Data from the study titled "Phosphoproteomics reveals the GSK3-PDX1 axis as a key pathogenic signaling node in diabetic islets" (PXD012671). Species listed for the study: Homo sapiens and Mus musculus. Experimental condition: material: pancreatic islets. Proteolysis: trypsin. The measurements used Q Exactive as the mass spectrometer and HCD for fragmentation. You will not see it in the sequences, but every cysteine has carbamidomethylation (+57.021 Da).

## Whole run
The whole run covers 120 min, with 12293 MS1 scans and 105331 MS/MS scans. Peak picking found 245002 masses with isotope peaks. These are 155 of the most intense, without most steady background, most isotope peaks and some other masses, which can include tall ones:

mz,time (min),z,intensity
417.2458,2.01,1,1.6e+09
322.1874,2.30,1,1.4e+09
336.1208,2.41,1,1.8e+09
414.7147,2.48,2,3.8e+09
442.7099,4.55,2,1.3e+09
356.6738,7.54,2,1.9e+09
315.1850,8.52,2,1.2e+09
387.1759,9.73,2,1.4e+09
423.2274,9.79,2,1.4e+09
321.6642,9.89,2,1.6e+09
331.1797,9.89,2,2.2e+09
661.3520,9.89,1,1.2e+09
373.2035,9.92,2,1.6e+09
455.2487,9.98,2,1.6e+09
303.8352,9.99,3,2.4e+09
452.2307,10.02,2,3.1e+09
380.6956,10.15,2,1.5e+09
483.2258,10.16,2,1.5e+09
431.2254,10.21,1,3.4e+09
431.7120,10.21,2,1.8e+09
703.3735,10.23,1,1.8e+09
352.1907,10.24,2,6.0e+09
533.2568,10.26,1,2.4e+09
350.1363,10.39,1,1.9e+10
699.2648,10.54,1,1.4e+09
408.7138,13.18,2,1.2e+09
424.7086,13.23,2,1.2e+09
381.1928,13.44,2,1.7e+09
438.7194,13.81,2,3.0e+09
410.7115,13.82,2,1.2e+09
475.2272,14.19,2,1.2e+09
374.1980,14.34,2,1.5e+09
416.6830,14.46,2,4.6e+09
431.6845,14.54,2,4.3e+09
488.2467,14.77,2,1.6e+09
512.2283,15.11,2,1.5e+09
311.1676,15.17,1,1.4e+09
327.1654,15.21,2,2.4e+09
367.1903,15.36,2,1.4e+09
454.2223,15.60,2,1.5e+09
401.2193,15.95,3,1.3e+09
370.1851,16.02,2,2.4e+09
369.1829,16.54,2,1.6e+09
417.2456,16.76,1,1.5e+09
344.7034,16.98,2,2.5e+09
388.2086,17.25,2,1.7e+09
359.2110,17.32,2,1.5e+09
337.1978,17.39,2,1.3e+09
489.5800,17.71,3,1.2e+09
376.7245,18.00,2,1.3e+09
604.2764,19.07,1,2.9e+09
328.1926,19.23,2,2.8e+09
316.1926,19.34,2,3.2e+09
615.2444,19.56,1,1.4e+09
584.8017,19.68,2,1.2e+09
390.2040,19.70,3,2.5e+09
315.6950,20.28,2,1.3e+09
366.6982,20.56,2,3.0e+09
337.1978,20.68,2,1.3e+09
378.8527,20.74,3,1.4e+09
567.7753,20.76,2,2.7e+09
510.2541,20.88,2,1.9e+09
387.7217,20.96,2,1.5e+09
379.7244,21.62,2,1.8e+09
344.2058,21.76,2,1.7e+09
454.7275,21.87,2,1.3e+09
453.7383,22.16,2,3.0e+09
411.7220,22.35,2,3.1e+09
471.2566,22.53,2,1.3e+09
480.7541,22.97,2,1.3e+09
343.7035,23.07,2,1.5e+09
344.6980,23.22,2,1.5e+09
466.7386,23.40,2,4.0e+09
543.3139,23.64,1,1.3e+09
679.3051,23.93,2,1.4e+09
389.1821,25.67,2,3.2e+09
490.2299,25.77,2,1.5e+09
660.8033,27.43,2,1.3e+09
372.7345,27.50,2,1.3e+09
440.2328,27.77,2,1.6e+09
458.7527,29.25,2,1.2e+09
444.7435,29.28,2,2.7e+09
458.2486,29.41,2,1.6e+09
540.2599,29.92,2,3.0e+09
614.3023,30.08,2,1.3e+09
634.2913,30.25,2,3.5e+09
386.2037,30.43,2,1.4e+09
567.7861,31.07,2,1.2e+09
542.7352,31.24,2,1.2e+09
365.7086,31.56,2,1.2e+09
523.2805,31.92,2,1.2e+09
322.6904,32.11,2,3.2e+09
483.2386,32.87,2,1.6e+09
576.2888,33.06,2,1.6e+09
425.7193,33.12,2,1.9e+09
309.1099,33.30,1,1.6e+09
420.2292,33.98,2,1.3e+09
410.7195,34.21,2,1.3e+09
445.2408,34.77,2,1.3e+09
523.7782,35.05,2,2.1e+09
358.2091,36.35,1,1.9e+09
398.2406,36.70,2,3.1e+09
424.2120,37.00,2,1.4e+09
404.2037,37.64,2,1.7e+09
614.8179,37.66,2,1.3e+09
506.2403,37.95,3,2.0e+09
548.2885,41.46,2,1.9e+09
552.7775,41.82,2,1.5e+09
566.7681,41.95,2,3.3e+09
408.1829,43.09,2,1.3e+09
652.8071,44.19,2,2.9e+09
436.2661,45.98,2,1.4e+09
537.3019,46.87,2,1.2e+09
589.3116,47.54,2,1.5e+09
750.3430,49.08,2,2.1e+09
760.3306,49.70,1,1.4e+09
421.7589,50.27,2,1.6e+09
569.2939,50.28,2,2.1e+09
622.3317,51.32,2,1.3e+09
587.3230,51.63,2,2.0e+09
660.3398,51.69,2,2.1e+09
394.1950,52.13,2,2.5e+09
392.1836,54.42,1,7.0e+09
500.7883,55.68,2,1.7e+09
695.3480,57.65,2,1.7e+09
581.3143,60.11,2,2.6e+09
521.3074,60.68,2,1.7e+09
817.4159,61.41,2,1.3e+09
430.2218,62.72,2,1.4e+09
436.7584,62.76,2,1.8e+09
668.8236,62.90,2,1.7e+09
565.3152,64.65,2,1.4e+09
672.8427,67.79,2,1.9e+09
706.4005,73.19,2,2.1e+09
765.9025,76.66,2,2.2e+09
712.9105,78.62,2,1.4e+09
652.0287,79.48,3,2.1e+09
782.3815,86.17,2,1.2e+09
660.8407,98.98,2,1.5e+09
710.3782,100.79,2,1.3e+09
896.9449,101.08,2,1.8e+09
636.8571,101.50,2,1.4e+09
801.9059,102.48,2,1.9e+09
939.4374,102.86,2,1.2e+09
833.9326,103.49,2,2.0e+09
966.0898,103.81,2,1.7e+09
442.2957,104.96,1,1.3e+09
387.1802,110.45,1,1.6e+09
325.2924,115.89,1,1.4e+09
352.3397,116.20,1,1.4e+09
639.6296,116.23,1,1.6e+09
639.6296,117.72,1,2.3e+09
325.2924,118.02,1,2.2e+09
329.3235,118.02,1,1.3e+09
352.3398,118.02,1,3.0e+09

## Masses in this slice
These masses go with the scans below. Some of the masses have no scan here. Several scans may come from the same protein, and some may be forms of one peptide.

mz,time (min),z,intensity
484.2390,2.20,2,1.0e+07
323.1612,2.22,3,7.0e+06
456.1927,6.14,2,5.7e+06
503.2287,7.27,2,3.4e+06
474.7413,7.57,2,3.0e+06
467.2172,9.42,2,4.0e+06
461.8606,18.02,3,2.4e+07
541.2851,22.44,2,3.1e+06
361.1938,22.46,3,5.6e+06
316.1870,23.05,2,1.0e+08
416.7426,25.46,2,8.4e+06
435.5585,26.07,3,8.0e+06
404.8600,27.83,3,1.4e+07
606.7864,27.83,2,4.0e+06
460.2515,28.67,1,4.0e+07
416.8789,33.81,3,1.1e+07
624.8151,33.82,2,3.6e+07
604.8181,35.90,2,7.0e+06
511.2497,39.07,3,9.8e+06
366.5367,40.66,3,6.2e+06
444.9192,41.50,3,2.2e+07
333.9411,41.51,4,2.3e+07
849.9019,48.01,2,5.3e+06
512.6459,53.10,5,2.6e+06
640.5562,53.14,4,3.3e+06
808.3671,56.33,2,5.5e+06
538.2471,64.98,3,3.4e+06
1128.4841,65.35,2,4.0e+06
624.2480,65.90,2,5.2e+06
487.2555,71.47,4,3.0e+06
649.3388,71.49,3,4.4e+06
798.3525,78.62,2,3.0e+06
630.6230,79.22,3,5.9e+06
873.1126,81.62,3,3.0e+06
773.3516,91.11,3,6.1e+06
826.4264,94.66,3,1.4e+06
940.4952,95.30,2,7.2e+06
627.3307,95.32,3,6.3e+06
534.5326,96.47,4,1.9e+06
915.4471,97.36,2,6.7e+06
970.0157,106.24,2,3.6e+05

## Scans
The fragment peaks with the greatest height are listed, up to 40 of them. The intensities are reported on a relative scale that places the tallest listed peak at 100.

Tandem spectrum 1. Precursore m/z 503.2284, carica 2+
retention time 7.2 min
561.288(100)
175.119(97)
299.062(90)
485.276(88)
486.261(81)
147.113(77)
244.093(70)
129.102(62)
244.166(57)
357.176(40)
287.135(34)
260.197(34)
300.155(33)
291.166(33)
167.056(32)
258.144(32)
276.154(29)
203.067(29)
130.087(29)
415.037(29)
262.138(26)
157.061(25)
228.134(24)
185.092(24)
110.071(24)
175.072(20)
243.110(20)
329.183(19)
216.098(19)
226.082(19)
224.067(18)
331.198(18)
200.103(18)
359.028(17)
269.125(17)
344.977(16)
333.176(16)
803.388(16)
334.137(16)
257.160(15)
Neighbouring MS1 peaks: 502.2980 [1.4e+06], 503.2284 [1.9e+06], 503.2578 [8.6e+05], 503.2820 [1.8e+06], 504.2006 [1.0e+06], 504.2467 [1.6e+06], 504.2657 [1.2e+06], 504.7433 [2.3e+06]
Putative peptide: SDNQPSTEK
Estimated confidence: 0.99
Competing matches: n/a
Source protein: Nesprin-2 (SYNE2, Q8WXH0)
Marked peaks:
y1 147.113
y2 276.154
y5 561.288
y7 803.388
b2 203.067
y1-H2O 129.102
y1-NH3 130.087
y2-H2O 258.144
a2 175.072

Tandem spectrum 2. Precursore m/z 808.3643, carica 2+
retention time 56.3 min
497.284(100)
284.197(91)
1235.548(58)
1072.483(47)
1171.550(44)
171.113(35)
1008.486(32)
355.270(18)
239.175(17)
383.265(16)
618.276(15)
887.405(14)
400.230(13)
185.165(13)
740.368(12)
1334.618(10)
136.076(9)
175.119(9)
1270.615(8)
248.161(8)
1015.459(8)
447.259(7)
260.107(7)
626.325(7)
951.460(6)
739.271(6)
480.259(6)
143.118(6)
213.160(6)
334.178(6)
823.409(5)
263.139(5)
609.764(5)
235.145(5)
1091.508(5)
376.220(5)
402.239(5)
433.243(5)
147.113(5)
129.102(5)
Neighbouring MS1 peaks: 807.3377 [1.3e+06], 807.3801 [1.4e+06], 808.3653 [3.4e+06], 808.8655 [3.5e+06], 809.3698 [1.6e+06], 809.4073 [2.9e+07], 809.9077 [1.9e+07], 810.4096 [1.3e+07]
Putative peptide: MQQHFEFEYQTK
Estimated confidence: 0.90
Competing matches: n/a
Source protein: Asparagine synthetase [glutamine-hydrolyzing] (ASNS, P08243)
Marked peaks:
y1 147.113
y2 248.161
y3 376.220
y8 1091.508
b2 260.107
y1-H2O 129.102
Y immonium 136.076

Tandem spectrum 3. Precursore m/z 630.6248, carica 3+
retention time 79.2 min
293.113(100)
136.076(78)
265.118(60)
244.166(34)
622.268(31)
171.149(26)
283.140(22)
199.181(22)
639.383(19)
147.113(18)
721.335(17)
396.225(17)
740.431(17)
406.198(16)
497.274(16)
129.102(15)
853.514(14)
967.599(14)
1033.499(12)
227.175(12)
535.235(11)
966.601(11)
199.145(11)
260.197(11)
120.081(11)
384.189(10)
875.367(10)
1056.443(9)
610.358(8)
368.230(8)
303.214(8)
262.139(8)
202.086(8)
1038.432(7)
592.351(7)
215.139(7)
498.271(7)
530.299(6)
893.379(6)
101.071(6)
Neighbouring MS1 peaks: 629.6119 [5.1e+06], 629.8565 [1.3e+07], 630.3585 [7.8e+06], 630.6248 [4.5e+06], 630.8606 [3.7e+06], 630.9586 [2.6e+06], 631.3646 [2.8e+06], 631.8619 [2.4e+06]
Putative peptide: ASFSHDFTYLVSGSEDK
Estimated confidence: 0.90
Competing matches: n/a
Source protein: WD repeat-containing protein 44 (WDR44, Q5JSH3)
Marked peaks:
y1 147.113
y2 262.139
y5 535.235
y6 622.268
y7 721.335
b8 893.379
b9 1056.443
y1-H2O 129.102
b8-H2O 875.367
b9-H2O 1038.432
F immonium 120.081
Y immonium 136.076

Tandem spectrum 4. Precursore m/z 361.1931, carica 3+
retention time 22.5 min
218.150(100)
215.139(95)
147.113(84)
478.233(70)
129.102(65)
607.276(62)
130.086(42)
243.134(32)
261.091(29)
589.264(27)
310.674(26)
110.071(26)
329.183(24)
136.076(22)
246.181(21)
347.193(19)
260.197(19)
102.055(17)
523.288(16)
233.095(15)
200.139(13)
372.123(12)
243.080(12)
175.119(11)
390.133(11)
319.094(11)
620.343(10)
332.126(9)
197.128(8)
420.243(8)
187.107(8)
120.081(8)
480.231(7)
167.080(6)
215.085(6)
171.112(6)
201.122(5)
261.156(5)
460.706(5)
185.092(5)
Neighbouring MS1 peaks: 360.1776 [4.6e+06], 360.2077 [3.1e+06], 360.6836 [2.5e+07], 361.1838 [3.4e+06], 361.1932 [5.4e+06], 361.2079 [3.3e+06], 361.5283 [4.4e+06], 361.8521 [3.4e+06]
Putative peptide: LENHVNDIK
Estimated confidence: 0.90
Competing matches: n/a
Source protein: Nesprin-2 (SYNE2, Q8WXH0)
Marked peaks:
y1 147.113
y2 260.197
b2 243.134
y1-H2O 129.102
y1-NH3 130.086
a2 215.139
a3 329.183
E immonium 102.055
H immonium 110.071

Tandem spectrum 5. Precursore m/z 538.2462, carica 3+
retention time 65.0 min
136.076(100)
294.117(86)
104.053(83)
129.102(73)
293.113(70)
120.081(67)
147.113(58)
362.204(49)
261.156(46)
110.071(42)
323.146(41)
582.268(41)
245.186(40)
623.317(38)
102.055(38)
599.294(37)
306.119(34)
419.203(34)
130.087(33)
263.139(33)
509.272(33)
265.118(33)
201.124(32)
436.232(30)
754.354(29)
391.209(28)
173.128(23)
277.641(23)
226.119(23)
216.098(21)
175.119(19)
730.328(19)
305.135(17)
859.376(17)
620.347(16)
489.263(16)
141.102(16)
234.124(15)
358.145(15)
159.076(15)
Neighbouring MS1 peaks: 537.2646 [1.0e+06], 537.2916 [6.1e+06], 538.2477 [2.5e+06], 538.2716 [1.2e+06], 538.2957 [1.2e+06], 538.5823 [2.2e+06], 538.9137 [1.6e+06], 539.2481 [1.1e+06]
Putative peptide: QGHIYMEMNFTNK
Estimated confidence: 0.99
Competing matches: n/a
Source protein: AP-2 complex subunit beta (AP2B1, P63010)
Marked peaks:
y1 147.113
y2 261.156
y3 362.204
y4 509.272
y5 623.317
y6 754.354
b3 323.146
b4 436.232
b5 599.294
b6 730.328
b7 859.376
y1-H2O 129.102
y1-NH3 130.087
b3-H2O 305.135
b3-NH3 306.119
b4-NH3 419.203
b5-NH3 582.268
internal TN 216.098
E immonium 102.055
M immonium 104.053
H immonium 110.071
F immonium 120.081
Y immonium 136.076

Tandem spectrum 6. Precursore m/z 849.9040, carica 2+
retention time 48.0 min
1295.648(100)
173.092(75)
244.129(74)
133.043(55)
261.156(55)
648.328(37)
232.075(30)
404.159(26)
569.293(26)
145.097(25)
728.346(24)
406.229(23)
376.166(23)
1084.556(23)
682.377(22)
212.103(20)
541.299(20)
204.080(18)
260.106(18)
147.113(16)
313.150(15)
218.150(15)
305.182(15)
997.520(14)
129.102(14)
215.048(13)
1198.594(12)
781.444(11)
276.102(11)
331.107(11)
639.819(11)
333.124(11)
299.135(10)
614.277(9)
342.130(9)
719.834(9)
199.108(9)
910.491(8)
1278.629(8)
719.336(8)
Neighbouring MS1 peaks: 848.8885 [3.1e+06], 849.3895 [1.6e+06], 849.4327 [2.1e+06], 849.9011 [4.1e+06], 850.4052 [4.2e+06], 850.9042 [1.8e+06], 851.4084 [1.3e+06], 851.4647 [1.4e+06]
Putative peptide: TAACPNSSEVLYTSAK
Estimated confidence: 0.99
Competing matches: n/a
Source protein: Nesprin-2 (SYNE2, Q8WXH0)
Marked peaks:
y1 147.113
y2 218.150
y3 305.182
y4 406.229
y5 569.293
y6 682.377
y7 781.444
y8 910.491
y9 997.520
y10 1084.556
y11 1198.594
y12 1295.648
y12²⁺ 648.328
y13²⁺ 728.346
b2 173.092
b3 244.129
b4 404.159
y1-H2O 129.102
y12-NH3 1278.629
y12-NH3²⁺ 639.819
y13-H2O²⁺ 719.336
y13-NH3²⁺ 719.834
a2 145.097
a4 376.166
internal AC-CO 204.080
internal PN 212.103
internal AC 232.075
internal PNS 299.135
internal PNSSEV 614.277
C(cam) immonium 133.043

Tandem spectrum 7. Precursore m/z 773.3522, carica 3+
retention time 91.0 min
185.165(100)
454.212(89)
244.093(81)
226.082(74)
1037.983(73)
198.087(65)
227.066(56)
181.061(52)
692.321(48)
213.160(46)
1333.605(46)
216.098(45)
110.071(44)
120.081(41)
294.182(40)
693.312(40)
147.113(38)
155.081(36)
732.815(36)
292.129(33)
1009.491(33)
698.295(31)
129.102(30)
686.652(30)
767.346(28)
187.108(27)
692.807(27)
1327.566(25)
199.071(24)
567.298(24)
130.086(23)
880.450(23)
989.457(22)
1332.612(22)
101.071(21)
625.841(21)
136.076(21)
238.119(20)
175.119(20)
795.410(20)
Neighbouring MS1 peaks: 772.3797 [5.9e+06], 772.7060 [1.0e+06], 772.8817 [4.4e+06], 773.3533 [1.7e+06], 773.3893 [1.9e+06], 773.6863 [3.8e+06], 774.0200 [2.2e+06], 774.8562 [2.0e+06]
Putative peptide: QDPGTELLHCENEDLICFK
Estimated confidence: 0.99
Competing matches: n/a
Source protein: Adenosine 5'-monophosphoramidase HINT3 (HINT3, Q9NQE9)
Marked peaks:
y1 147.113
y2 294.182
y3 454.212
y4 567.298
y6 795.410
y10 1327.566
y11²⁺ 732.815
y16²⁺ 989.457
y17²⁺ 1037.983
y17³⁺ 692.321
b2 244.093
y1-H2O 129.102
y1-NH3 130.086
b2-H2O 226.082
b2-NH3 227.066
a1 101.071
a2 216.098
precursor-H2O³⁺ 767.346
internal PG 155.081
H immonium 110.071
F immonium 120.081

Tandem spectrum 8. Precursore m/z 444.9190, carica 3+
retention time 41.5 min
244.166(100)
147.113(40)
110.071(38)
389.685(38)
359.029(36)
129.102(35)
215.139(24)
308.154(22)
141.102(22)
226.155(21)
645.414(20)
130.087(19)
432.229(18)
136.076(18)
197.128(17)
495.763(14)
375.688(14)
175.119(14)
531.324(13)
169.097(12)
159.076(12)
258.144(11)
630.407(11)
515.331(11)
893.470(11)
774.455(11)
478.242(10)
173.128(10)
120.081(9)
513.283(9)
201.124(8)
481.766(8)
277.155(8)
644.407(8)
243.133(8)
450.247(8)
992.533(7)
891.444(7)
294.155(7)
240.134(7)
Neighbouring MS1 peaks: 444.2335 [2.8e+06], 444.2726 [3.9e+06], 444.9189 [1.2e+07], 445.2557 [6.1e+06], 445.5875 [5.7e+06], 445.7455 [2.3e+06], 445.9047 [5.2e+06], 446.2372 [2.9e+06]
Putative peptide: PAATHHYLVVPK
Estimated confidence: 0.99
Competing matches: n/a
Source protein: Adenosine 5'-monophosphoramidase HINT3 (HINT3, Q9NQE9)
Marked peaks:
y1 147.113
y2 244.166
b2 169.097
b3 240.134
b5 478.242
b6²⁺ 308.154
b7²⁺ 389.685
b8 891.444
b9²⁺ 495.763
y1-H2O 129.102
y1-NH3 130.087
y2-H2O 226.155
a2 141.102
a5 450.247
internal VP 197.128
internal YL 277.155
internal HYLV 513.283
H immonium 110.071
Y immonium 136.076

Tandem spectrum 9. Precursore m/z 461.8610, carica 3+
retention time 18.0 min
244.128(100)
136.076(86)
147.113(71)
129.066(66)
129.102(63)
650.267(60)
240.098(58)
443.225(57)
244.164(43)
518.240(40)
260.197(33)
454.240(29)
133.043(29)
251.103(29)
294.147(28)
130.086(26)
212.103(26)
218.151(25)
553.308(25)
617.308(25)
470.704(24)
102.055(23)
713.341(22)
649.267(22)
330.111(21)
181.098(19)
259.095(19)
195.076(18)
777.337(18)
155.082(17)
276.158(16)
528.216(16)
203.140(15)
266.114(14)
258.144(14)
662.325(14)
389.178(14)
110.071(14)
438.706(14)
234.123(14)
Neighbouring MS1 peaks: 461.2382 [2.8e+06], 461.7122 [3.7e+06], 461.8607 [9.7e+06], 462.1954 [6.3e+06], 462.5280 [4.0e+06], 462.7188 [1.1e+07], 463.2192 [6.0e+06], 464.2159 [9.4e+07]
Putative peptide: not identified

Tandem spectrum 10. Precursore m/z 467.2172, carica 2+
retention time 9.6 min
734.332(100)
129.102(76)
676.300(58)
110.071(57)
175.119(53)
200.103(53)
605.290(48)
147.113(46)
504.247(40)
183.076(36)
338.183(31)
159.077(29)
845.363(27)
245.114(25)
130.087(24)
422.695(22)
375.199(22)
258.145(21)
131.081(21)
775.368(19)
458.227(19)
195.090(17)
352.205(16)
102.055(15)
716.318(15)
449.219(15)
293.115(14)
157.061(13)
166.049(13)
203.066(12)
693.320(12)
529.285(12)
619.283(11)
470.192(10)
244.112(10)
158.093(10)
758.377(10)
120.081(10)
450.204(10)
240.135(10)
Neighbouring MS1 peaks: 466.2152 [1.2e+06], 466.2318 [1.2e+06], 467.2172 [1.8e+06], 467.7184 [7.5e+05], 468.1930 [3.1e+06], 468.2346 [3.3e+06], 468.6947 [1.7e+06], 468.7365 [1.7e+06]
Putative peptide: AQETEAER
Estimated confidence: 0.99
Competing matches: n/a
Source protein: Nesprin-2 (SYNE2, Q8WXH0)
Marked peaks:
y1 175.119
y3 375.199
y4 504.247
y5 605.290
y6 734.332
b2 200.103
y1-NH3 158.093
y4-NH3²⁺ 244.112
y6-H2O 716.318
y7-NH3 845.363
y7-H2O²⁺ 422.695
b2-NH3 183.076
E immonium 102.055

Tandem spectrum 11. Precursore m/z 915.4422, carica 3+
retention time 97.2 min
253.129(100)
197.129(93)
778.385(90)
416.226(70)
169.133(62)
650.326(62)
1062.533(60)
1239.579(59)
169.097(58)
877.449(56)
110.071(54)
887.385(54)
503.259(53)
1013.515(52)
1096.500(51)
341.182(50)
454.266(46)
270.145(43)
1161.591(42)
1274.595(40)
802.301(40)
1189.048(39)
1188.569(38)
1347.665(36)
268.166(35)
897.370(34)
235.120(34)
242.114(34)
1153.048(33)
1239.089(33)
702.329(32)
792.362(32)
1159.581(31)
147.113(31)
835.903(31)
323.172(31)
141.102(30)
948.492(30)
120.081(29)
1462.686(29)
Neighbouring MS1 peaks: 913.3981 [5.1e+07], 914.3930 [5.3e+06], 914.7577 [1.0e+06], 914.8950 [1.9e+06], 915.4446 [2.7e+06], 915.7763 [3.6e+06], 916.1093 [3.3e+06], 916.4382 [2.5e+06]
Putative peptide: VPATALCVFDAHDGEVNAVQFSPGSR
Estimated confidence: 0.99
Competing matches: n/a
Source protein: Autophagy-related protein 16-1 (ATG16L1, Q676U5)
Marked peaks:
y4 416.226
y5 503.259
y6 650.326
y7 778.385
y8 877.449
y9 948.492
y10 1062.533
y11 1161.591
y13 1347.665
y14 1462.686
y16²⁺ 835.903
y20²⁺ 1096.500
y21²⁺ 1153.048
y22²⁺ 1188.569
y23²⁺ 1239.089
y24²⁺ 1274.595
b2 197.129
b3 268.166
b15²⁺ 792.362
a2 169.133
internal PA-CO 141.102
internal PA 169.097
internal SPG 242.114
internal PAT 270.145
internal PATA 341.182
internal PATAL 454.266
H immonium 110.071
F immonium 120.081

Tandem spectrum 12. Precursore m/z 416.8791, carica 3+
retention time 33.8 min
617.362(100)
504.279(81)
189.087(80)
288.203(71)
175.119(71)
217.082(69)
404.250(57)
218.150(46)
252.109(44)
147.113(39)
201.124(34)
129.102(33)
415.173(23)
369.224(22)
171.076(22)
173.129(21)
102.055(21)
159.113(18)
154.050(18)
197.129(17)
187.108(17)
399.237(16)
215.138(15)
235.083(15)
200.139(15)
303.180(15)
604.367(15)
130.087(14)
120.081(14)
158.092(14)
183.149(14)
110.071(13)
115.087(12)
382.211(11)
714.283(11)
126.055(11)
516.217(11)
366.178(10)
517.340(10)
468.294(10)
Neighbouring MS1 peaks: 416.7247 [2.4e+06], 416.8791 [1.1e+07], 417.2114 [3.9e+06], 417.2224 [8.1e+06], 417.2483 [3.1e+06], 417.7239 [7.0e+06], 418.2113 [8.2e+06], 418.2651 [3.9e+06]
Putative peptide: NHYTESISVAK
Estimated confidence: 0.99
Competing matches: n/a
Source protein: Sialidase-1 (NEU1, Q99519)
Marked peaks:
y1 147.113
y2 218.150
y3²⁺ 159.113
y4 404.250
y5 517.340
y6 604.367
b2 252.109
b3 415.173
b4 516.217
y1-H2O 129.102
y1-NH3 130.087
y2-H2O 200.139
y2-NH3 201.124
b2-NH3 235.083
b6-H2O 714.283
E immonium 102.055
H immonium 110.071

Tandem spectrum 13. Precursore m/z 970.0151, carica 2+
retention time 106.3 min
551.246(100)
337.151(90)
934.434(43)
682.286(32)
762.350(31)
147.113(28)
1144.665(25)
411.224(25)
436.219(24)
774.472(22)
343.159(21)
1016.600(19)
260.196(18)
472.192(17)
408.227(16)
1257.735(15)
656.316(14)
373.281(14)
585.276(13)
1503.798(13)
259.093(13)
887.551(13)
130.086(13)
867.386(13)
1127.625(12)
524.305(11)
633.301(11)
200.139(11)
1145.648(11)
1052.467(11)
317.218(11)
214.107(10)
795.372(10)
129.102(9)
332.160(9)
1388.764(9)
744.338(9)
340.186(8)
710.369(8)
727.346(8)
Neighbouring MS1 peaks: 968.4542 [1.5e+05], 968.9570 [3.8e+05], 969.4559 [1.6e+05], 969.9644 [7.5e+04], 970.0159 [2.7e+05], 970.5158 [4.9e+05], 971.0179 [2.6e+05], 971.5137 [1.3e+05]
Putative peptide: [Gln->pyro-Glu]-QPQVDMLQEISNSLLIK
Estimated confidence: 0.99
Competing matches: n/a
Source protein: Nesprin-2 (SYNE2, Q8WXH0)
Marked peaks:
y1 147.113
y2 260.196
y3 373.281
y7 774.472
y8 887.551
y9 1016.600
y10 1144.665
y11 1257.735
y13 1503.798
b3 337.151
b4 436.219
b5 551.246
b6 682.286
b7 795.372
b9 1052.467
y1-H2O 129.102
y1-NH3 130.086
y10-NH3 1127.625
a4 408.227
internal QVD 343.159

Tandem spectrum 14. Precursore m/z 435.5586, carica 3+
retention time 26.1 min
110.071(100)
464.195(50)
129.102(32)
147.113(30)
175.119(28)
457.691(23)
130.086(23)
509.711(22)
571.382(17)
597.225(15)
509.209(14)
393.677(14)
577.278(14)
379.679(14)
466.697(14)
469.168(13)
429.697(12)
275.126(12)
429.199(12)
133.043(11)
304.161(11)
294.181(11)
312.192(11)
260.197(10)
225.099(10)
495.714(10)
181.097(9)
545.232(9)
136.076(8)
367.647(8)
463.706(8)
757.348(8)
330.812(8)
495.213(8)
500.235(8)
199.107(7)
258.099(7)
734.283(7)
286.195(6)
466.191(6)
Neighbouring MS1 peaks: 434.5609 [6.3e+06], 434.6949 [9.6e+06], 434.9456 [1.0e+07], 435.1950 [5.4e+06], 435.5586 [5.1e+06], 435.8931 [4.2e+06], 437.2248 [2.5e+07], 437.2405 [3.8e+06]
Putative peptide: HSEDQHPTILK
Estimated confidence: 0.99
Competing matches: n/a
Source protein: Nesprin-2 (SYNE2, Q8WXH0)
Marked peaks:
y1 147.113
y2 260.197
y5 571.382
y5²⁺ 286.195
b2 225.099
b4 469.168
b5 597.225
b6 734.283
b6²⁺ 367.647
b8²⁺ 466.697
y1-H2O 129.102
y1-NH3 130.086
b8-H2O²⁺ 457.691
internal PT-H2O 181.097
internal PT 199.107
internal PTI-H2O 294.181
internal PTI 312.192
H immonium 110.071

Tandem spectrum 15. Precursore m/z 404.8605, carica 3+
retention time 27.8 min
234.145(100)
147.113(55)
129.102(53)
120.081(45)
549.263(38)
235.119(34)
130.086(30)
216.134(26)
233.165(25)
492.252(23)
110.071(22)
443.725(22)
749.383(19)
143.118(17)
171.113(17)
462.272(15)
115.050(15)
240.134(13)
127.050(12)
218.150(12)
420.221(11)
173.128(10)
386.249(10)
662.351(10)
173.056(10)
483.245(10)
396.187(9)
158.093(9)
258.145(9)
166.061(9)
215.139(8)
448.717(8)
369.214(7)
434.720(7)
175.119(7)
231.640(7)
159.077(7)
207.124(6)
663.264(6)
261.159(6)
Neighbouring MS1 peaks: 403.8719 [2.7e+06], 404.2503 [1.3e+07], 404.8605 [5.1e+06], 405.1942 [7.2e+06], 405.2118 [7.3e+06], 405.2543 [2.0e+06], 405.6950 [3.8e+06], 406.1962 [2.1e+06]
Putative peptide: GGDPHSEAPFAK
Estimated confidence: 0.99
Competing matches: n/a
Source protein: Nesprin-2 (SYNE2, Q8WXH0)
Marked peaks:
y1 147.113
y2 218.150
y4 462.272
y4²⁺ 231.640
y6 662.351
y7 749.383
y8²⁺ 443.725
y9²⁺ 492.252
b2 115.050
y1-H2O 129.102
y1-NH3 130.086
y8-H2O²⁺ 434.720
y9-H2O²⁺ 483.245
H immonium 110.071
F immonium 120.081

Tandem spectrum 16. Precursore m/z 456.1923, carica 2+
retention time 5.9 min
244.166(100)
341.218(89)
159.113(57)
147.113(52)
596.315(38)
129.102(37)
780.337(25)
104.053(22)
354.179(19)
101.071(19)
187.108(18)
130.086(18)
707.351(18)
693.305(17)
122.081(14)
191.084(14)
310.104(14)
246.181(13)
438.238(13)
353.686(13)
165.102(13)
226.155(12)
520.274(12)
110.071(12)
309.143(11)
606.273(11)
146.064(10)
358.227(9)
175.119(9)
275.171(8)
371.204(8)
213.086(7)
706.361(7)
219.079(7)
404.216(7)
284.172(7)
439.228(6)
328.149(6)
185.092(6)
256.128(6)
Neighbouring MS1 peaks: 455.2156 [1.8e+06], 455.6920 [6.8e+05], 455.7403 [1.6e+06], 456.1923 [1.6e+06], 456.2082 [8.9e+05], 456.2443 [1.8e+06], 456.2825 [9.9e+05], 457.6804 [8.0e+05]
Putative peptide: MSSSDEGAK
Estimated confidence: 0.99
Competing matches: n/a
Source protein: Sialidase-1 (NEU1, Q99519)
Marked peaks:
y1 147.113
y3 275.171
y4 404.216
y6 606.273
y7 693.305
y8 780.337
b2 219.079
y1-H2O 129.102
y1-NH3 130.086
a2 191.084
M immonium 104.053

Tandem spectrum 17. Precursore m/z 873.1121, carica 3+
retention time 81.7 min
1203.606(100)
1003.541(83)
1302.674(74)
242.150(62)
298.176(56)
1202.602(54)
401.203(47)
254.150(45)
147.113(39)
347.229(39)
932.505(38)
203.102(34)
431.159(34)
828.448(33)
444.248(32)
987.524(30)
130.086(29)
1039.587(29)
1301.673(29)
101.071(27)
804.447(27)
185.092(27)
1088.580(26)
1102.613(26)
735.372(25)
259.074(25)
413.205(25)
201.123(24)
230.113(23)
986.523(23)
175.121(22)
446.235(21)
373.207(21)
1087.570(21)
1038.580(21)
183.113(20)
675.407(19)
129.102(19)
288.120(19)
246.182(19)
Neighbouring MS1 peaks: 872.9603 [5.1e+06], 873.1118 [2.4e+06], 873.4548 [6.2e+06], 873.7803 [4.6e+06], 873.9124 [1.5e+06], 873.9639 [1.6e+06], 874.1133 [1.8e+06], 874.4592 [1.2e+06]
Putative peptide: LSAEPVTDLSASDTQVAQENTLTVK
Estimated confidence: 0.90
Competing matches: n/a
Source protein: Nesprin-2 (SYNE2, Q8WXH0)
Marked peaks:
y1 147.113
y2 246.182
y3 347.229
y6 675.407
y7 804.447
y8 932.505
y9 1003.541
y10 1102.613
b2 201.123
b4 401.203
y1-H2O 129.102
y1-NH3 130.086
y9-NH3 986.523
b2-H2O 183.113
b3-H2O 254.150
a4 373.207
internal SAE 288.120
internal PVT 298.176
internal PVTD 413.205
Q immonium 101.071
Likely also present: TTLQVDTLNAELAAER, 2+, precursor 872.96. Ions: y1 175.121, b2 203.102, b4 444.248, y4 446.235, y10 1087.570, y11 1202.602, y12 1301.673

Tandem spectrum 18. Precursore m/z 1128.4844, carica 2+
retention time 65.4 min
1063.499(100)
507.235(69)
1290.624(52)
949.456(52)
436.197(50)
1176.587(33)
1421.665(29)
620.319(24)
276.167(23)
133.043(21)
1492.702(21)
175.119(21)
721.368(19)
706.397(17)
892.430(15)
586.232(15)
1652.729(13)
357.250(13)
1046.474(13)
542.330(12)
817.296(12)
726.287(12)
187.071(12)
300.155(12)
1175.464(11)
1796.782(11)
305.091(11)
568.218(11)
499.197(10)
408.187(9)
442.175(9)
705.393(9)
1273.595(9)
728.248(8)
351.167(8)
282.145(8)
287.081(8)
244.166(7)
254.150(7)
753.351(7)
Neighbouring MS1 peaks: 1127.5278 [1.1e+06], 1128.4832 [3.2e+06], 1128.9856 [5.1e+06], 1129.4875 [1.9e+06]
Putative peptide: EGICGSCAMNINGGNTLACTR
Estimated confidence: 0.99
Competing matches: n/a
Source protein: Succinate dehydrogenase [ubiquinone] iron-sulfur subunit, mitochondrial (SDHB, P21912)
Marked peaks:
y1 175.119
y2 276.167
y3 436.197
y4 507.235
y5 620.319
y6 721.368
y8 892.430
y9 949.456
y10 1063.499
y11 1176.587
y12 1290.624
y13 1421.665
y14 1492.702
y15 1652.729
y17 1796.782
b2 187.071
b3 300.155
y10-NH3 1046.474
y12-NH3 1273.595
b3-H2O 282.145
b4-H2O 442.175
b5-H2O 499.197
b6-H2O 586.232
b8-H2O 817.296
b11-H2O 1175.464
internal CGS-H2O 287.081
internal CGS 305.091
C(cam) immonium 133.043

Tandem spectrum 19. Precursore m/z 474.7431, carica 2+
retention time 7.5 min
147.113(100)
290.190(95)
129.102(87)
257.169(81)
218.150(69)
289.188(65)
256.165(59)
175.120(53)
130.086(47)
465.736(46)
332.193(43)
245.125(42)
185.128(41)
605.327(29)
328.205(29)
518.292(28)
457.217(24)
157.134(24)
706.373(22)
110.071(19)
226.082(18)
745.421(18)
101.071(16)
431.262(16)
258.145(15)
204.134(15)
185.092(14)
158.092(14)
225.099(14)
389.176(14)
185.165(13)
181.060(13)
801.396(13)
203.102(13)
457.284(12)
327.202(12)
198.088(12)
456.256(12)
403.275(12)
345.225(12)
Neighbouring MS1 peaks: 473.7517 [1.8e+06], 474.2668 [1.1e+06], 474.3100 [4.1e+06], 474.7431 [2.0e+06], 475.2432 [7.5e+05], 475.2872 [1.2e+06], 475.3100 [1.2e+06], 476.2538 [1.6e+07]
Putative peptide: QNTSSVGQK
Estimated confidence: 0.99
Competing matches: n/a
Source protein: Nesprin-2 (SYNE2, Q8WXH0)
Marked peaks:
y1 147.113
y3 332.193
y4 431.262
y5 518.292
y6 605.327
y7 706.373
y1-H2O 129.102
y1-NH3 130.086
y2-NH3 258.145
b2-H2O 225.099
b2-NH3 226.082
a1 101.071
precursor-H2O²⁺ 465.736

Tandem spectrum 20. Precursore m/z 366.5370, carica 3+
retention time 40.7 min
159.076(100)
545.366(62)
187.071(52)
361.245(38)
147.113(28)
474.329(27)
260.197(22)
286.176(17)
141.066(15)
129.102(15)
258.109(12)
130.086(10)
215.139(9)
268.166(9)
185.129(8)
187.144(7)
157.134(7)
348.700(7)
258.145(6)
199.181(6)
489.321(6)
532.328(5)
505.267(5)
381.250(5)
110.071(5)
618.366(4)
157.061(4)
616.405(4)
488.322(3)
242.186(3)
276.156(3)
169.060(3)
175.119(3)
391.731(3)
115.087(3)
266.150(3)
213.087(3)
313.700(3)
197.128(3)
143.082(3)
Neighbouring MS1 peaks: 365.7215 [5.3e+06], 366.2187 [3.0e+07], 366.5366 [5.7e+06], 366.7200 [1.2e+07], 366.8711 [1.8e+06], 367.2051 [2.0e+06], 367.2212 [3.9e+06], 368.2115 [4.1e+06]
Putative peptide: SDLHSVLAQK
Estimated confidence: 0.60
Competing matches: FDFKAQTLK, probability 0.10; another sequence or form, probability 0.30
Source protein: Autophagy-related protein 16-1 (ATG16L1, Q676U5), if the peptide is right
Marked peaks for the leading candidate:
y1 147.113
y7²⁺ 391.731
y1-H2O 129.102
y1-NH3 130.086
y2-NH3 258.145
H immonium 110.071

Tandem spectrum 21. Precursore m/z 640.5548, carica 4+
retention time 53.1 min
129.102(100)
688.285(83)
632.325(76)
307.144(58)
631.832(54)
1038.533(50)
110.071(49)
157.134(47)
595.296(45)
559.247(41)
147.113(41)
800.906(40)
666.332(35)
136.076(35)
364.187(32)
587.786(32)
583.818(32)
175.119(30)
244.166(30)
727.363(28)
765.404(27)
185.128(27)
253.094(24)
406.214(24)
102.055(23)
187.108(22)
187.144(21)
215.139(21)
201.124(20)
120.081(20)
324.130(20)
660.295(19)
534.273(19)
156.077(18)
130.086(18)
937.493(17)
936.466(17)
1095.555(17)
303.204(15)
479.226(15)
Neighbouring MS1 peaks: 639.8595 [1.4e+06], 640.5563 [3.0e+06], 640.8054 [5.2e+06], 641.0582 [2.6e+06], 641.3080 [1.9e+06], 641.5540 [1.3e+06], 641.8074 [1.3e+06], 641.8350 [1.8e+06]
Putative peptide: RGESEEPSSPQSLCHLVAPGHER
Estimated confidence: 0.90
Competing matches: n/a
Source protein: Nesprin-2 (SYNE2, Q8WXH0)
Marked peaks:
y1 175.119
y5 595.296
y6 666.332
y7 765.404
y14²⁺ 800.906
y14³⁺ 534.273
y17²⁺ 936.466
b5 559.247
b6 688.285
a6 660.295
internal GHE 324.130
E immonium 102.055
H immonium 110.071

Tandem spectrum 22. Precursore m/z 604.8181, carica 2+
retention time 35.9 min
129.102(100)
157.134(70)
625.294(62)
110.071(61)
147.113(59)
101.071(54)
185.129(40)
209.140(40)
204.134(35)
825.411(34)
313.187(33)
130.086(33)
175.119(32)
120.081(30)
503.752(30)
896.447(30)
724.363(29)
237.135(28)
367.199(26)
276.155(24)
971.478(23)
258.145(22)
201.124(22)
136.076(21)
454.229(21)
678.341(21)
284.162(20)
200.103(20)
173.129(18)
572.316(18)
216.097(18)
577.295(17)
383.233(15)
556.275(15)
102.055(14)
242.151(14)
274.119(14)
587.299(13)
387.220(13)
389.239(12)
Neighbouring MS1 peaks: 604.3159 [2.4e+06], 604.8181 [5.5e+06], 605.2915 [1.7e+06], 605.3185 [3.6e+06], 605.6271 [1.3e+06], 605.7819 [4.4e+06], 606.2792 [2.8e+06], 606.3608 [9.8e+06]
Putative peptide: KTEAELEM[Oxidation]LK via the M+1 peak
Estimated confidence: 0.55
Competing matches: another sequence or form, probability 0.45
Source protein: Nesprin-2 (SYNE2, Q8WXH0), if the peptide is right
Marked peaks:
y1 147.113
y1-H2O 129.102
y1-NH3 130.086
precursor-CH4SO²⁺ 572.316
E immonium 102.055

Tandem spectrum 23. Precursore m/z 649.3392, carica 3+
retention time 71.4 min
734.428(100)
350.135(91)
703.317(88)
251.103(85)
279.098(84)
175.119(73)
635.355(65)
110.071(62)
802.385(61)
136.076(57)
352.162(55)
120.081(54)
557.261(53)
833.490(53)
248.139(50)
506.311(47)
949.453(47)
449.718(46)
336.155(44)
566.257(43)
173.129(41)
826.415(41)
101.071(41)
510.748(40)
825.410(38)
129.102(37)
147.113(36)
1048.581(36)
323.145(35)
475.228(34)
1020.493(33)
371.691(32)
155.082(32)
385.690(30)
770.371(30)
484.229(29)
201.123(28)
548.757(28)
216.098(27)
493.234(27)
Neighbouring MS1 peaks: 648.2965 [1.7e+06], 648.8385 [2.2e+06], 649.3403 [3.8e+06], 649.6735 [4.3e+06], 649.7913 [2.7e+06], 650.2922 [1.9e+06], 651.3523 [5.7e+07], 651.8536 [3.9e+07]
Putative peptide: ANHPHNVQSQVVEAFIR
Estimated confidence: 0.99
Competing matches: n/a
Source protein: Death domain-containing protein CRADD (CRADD, P78560)
Marked peaks:
y1 175.119
y4 506.311
y5 635.355
y6 734.428
y7 833.490
y9 1048.581
b3 323.145
b5 557.261
b6²⁺ 336.155
b7 770.371
b7²⁺ 385.690
b8²⁺ 449.718
b9²⁺ 493.234
b9-H2O²⁺ 484.229
b10-NH3²⁺ 548.757
internal QS 216.098
Q immonium 101.071
H immonium 110.071
F immonium 120.081
Likely also present: DYAFVHFEDR, 2+, precursor 649.79. Ions: b2 279.098, b3 350.135, y4 566.257, y5 703.317, y6 802.385, y7 949.453, y8 1020.493

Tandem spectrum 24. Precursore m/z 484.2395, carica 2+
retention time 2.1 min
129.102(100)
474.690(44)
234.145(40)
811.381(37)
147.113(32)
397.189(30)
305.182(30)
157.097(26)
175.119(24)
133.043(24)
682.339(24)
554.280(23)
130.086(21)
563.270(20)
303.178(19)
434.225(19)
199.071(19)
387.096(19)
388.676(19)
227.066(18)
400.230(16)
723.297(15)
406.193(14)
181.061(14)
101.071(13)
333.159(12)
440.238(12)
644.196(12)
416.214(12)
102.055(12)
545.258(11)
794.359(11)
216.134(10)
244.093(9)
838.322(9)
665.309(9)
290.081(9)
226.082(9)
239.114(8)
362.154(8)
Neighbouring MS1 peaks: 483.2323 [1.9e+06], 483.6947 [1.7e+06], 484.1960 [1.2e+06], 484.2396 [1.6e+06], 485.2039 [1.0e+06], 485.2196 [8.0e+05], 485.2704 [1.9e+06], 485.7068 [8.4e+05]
Putative peptide: GVEQNHQR
Estimated confidence: 0.99
Competing matches: n/a
Source protein: Protein sel-1 homolog 1 (SEL1L, Q9UBV2)
Marked peaks:
y1 175.119
y2 303.178
y3 440.238
y4 554.280
y5 682.339
y6 811.381
y6²⁺ 406.193
b2 157.097
y6-NH3 794.359
a2 129.102
Q immonium 101.071
E immonium 102.055
Likely also present: QDCEEASK, 2+, precursor 483.69. Ions: y1 147.113, y2 234.145, b2 244.093, y3 305.182, y4 434.225, y5 563.270, y6 723.297, y7 838.322

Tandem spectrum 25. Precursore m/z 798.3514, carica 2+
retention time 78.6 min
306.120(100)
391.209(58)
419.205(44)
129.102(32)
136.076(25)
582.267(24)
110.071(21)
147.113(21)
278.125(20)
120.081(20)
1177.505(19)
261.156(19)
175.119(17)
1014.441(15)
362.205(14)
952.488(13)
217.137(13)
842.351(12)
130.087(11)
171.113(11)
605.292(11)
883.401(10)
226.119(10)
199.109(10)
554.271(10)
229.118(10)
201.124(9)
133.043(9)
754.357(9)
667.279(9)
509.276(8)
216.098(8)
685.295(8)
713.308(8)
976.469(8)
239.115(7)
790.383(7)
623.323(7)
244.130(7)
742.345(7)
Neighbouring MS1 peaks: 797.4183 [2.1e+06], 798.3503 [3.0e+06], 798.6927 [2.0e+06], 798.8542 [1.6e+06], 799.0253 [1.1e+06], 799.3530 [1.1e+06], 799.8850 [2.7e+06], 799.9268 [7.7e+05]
Against scan 5, this peptide measures about 17.03 Da lighter. Shared peaks include scan 5's y1, y2, y3, y4 and y6. Moved by the same mass: scan 5's b3 to 306.120, b4 to 419.205, b5 to 582.267, b6 to 713.308, b7 to 842.351.
Putative peptide: [Gln->pyro-Glu]-QGHIYMEMNFTNK
Estimated confidence: 0.99
Competing matches: n/a
Source protein: AP-2 complex subunit beta (AP2B1, P63010)
Marked peaks:
y1 147.113
y2 261.156
y3 362.205
y4 509.276
y6 754.357
y7 883.401
y8 1014.441
y9 1177.505
b3 306.120
b4 419.205
b5 582.267
b6 713.308
b7 842.351
y1-H2O 129.102
y1-NH3 130.087
y2-NH3 244.130
a3 278.125
a4 391.209
a5 554.271
internal TN 216.098
H immonium 110.071
F immonium 120.081
Y immonium 136.076

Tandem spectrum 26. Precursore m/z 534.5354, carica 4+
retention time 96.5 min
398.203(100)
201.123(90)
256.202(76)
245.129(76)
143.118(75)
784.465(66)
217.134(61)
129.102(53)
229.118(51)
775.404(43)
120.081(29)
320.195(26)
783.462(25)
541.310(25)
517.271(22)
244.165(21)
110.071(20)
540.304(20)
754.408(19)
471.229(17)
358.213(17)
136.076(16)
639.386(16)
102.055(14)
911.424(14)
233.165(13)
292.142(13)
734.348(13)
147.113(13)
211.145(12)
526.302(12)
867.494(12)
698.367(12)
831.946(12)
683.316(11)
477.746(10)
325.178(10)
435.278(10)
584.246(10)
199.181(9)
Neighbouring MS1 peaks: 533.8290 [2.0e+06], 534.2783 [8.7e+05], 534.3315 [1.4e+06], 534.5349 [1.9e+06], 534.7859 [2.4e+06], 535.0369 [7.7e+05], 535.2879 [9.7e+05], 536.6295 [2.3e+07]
Putative peptide: VEPFLPGHYEVLDLKPN[Ammonia-loss]GK
Estimated confidence: 0.70
Competing matches: another sequence or form, probability 0.30
Source protein: Asparagine synthetase [glutamine-hydrolyzing] (ASNS, P08243), if the peptide is right
Marked peaks:
y1 147.113
y4 398.203
y5 526.302
y6 639.386
y6²⁺ 320.195
y7 754.408
y8 867.494
y12²⁺ 698.367
y14²⁺ 775.404
y14³⁺ 517.271
y15²⁺ 831.946
b2 229.118
y1-H2O 129.102
a2 201.123
internal LP 211.145
internal PF-CO 217.134
internal PF 245.129
internal PGH 292.142
internal PFL 358.213
internal PGHYE 584.246
internal PGHYEV 683.316
E immonium 102.055
H immonium 110.071
F immonium 120.081
Y immonium 136.076

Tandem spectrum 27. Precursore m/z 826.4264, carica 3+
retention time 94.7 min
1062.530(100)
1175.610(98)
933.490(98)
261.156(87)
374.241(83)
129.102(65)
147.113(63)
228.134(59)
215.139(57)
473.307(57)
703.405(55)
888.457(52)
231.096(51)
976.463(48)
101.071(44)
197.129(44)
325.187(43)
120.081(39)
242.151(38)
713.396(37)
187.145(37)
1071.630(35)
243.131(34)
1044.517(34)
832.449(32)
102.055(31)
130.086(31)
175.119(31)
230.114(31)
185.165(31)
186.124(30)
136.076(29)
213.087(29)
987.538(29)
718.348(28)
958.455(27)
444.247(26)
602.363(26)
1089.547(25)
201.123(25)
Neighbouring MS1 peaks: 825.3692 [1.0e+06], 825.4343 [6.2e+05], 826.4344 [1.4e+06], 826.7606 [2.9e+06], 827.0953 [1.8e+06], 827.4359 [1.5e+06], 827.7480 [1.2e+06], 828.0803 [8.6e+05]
Putative peptide: LTQTSSTEQLNVLETETEVLNK
Estimated confidence: 0.99
Competing matches: n/a
Source protein: WD repeat-containing protein 44 (WDR44, Q5JSH3)
Marked peaks:
y1 147.113
y2 261.156
y3 374.241
y4 473.307
y6 703.405
y7 832.449
y8 933.490
y9 1062.530
y10 1175.610
b2 215.139
b4 444.247
b9 976.463
b10 1089.547
y1-H2O 129.102
y1-NH3 130.086
y9-H2O 1044.517
b2-H2O 197.129
b3-H2O 325.187
b9-H2O 958.455
a2 187.145
internal TE-H2O 213.087
internal LN 228.134
internal TQ 230.114
internal TE 231.096
internal QL 242.151
Q immonium 101.071
E immonium 102.055

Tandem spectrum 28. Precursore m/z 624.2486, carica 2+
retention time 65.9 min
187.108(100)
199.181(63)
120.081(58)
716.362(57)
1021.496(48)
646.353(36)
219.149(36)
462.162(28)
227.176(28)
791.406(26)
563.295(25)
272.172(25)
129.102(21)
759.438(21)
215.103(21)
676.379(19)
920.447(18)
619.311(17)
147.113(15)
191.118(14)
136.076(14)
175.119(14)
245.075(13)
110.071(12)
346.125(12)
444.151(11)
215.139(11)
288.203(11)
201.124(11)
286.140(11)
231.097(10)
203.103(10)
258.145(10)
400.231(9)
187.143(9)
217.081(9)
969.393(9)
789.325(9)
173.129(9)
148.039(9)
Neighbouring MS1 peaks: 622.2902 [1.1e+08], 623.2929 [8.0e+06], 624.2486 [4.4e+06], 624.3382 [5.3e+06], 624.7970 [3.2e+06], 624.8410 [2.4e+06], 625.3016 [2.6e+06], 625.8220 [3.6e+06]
Putative peptide: none found
Seems to contain ions of: LLTEDIYQPR, 2+, precursor 624.34. Ions: y1 175.119, b2 227.176, y2 272.172, y3 400.231, y4 563.295, y5 676.379, y6 791.406, y7 920.447, y8 1021.496

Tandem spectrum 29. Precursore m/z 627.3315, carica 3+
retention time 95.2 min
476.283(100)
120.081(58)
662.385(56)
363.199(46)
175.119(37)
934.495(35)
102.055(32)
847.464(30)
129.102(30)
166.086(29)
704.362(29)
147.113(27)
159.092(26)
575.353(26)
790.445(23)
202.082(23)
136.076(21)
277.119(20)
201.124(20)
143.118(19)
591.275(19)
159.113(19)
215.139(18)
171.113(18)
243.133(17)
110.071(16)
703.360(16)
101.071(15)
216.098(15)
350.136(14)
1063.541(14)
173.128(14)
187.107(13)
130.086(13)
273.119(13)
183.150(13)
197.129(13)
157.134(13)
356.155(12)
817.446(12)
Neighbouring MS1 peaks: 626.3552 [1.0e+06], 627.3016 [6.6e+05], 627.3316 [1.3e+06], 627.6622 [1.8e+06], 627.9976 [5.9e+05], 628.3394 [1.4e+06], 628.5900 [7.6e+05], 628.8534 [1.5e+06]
Putative peptide: IGLADYALESGGASVISTR
Estimated confidence: 0.99
Competing matches: n/a
Source protein: SUN domain-containing protein 2 (SUN2, Q9UH99)
Marked peaks:
y1 175.119
y3 363.199
y4 476.283
y5 575.353
y6 662.385
y8 790.445
y9 847.464
y10 934.495
y11 1063.541
b2 171.113
b7 704.362
b8 817.446
a2 143.118
internal SV-CO 159.113
internal IS-CO 173.128
internal SV 187.107
internal IS 201.124
internal SGG 202.082
internal LE-CO 215.139
internal GAS 216.098
internal LE 243.133
internal SGGA 273.119
internal ADY 350.136
E immonium 102.055
Y immonium 136.076

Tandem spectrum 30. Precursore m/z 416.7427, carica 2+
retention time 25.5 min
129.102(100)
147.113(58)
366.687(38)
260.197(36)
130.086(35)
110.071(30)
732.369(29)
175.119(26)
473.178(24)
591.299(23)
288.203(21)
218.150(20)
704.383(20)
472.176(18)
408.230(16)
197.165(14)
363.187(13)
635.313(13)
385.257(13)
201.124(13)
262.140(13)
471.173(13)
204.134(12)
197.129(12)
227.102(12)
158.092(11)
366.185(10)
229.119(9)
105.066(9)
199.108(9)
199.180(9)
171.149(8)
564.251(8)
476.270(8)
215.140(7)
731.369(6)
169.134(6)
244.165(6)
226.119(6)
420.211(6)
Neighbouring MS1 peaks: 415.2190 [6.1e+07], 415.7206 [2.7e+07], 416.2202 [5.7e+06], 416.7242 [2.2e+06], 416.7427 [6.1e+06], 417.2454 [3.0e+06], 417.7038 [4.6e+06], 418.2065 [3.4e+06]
Putative peptide: KLDLSEK
Estimated confidence: 0.65
Competing matches: KISELDK, probability 0.15; KLESIDK, probability 0.15; KLITDDK, probability 0.05
Source protein: RecQ-mediated genome instability protein 1 (Rmi1, Q9D4G9, Mus musculus), if the peptide is right
Marked peaks for the leading candidate:
y1 147.113
y3 363.187
y4 476.270
y5 591.299
y6 704.383
y1-H2O 129.102
y1-NH3 130.086
precursor-NH3²⁺ 408.230

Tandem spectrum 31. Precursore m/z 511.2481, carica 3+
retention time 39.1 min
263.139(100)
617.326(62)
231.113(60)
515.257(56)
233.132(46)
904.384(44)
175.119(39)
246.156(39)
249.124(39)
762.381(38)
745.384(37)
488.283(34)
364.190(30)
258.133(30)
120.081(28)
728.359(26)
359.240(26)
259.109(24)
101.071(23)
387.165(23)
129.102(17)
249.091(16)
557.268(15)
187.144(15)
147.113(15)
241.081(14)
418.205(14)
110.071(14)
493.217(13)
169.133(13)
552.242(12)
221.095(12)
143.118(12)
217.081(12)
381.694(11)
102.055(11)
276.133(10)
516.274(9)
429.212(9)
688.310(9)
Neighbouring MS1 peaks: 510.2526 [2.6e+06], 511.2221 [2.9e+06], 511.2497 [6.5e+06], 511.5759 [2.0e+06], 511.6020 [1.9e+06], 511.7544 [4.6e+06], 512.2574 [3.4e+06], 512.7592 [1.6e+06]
Putative peptide: AREEAMTDLPAGDR
Estimated confidence: 0.90
Competing matches: n/a
Source protein: Death domain-containing protein CRADD (CRADD, P78560)
Marked peaks:
y1 175.119
y4 418.205
y5 515.257
y5²⁺ 258.133
b5 557.268
b6 688.310
b8 904.384
E immonium 102.055

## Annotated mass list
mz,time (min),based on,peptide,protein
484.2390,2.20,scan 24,GVEQNHQR,SEL1L
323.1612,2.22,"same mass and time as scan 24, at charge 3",GVEQNHQR,SEL1L
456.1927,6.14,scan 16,MSSSDEGAK,NEU1
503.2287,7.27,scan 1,SDNQPSTEK,SYNE2
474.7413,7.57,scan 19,QNTSSVGQK,SYNE2
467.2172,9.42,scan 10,AQETEAER,SYNE2
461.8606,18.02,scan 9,not assigned,-
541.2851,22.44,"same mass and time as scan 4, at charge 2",LENHVNDIK,SYNE2
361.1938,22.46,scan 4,LENHVNDIK,SYNE2
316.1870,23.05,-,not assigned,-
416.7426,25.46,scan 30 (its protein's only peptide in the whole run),KLDLSEK (uncertain),"Rmi1, if the peptide is right (rests on one peptide)"
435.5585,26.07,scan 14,HSEDQHPTILK,SYNE2
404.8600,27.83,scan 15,GGDPHSEAPFAK,SYNE2
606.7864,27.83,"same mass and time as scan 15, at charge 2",GGDPHSEAPFAK,SYNE2
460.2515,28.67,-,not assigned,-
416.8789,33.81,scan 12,NHYTESISVAK,NEU1
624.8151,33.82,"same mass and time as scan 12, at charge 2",NHYTESISVAK,NEU1
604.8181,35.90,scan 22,KTEAELEM[Oxidation]LK via the M+1 peak (uncertain),"SYNE2, if the peptide is right"
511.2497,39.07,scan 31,AREEAMTDLPAGDR,CRADD
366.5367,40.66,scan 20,SDLHSVLAQK (uncertain),"ATG16L1, if the peptide is right"
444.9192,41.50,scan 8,PAATHHYLVVPK,HINT3
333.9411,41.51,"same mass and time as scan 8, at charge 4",PAATHHYLVVPK,HINT3
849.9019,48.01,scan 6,TAACPNSSEVLYTSAK,SYNE2
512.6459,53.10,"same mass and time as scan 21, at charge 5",RGESEEPSSPQSLCHLVAPGHER,SYNE2
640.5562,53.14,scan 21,RGESEEPSSPQSLCHLVAPGHER,SYNE2
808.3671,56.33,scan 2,MQQHFEFEYQTK,ASNS
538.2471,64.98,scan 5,QGHIYMEMNFTNK,AP2B1
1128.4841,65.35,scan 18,EGICGSCAMNINGGNTLACTR,SDHB
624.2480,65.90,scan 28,not assigned,-
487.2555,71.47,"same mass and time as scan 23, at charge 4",ANHPHNVQSQVVEAFIR,CRADD
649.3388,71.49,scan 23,ANHPHNVQSQVVEAFIR,CRADD
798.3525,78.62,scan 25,[Gln->pyro-Glu]-QGHIYMEMNFTNK,AP2B1
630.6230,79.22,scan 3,ASFSHDFTYLVSGSEDK,WDR44
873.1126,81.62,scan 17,LSAEPVTDLSASDTQVAQENTLTVK,SYNE2
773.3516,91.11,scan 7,QDPGTELLHCENEDLICFK,HINT3
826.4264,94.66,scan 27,LTQTSSTEQLNVLETETEVLNK,WDR44
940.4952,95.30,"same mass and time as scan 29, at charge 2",IGLADYALESGGASVISTR,SUN2
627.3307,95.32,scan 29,IGLADYALESGGASVISTR,SUN2
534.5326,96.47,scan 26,VEPFLPGHYEVLDLKPN[Ammonia-loss]GK (uncertain),"ASNS, if the peptide is right"
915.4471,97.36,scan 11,VPATALCVFDAHDGEVNAVQFSPGSR,ATG16L1
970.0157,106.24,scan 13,[Gln->pyro-Glu]-QPQVDMLQEISNSLLIK,SYNE2

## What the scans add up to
- Scans 1, 4, 6, 10, 13, 14, 15, 17, 19 and 21: 10 peptides of Nesprin-2 (SYNE2, Q8WXH0). These scans cover residues 1061-1081, 1180-1188, 1337-1361, 2318-2326, 3349-3356, 4337-4347, 6158-6173, 6381-6403 and 6717-6733 of its 6885 residues. Scan 22 may belong here too.
- Scans 3 and 27: 2 peptides of WD repeat-containing protein 44 (WDR44, Q5JSH3). These scans cover residues 157-178 and 792-808 of its 913 residues.
- Scans 7 and 8: 2 peptides of Adenosine 5'-monophosphoramidase HINT3 (HINT3, Q9NQE9). These scans cover residues 57-75 and 79-90 of its 182 residues.
- Scans 12 and 16: 2 peptides of Sialidase-1 (NEU1, Q99519). These scans cover residues 99-107 and 398-408 of its 415 residues.
- Scans 23 and 31: 2 peptides of Death domain-containing protein CRADD (CRADD, P78560). These scans cover residues 89-102 and 150-166 of its 199 residues.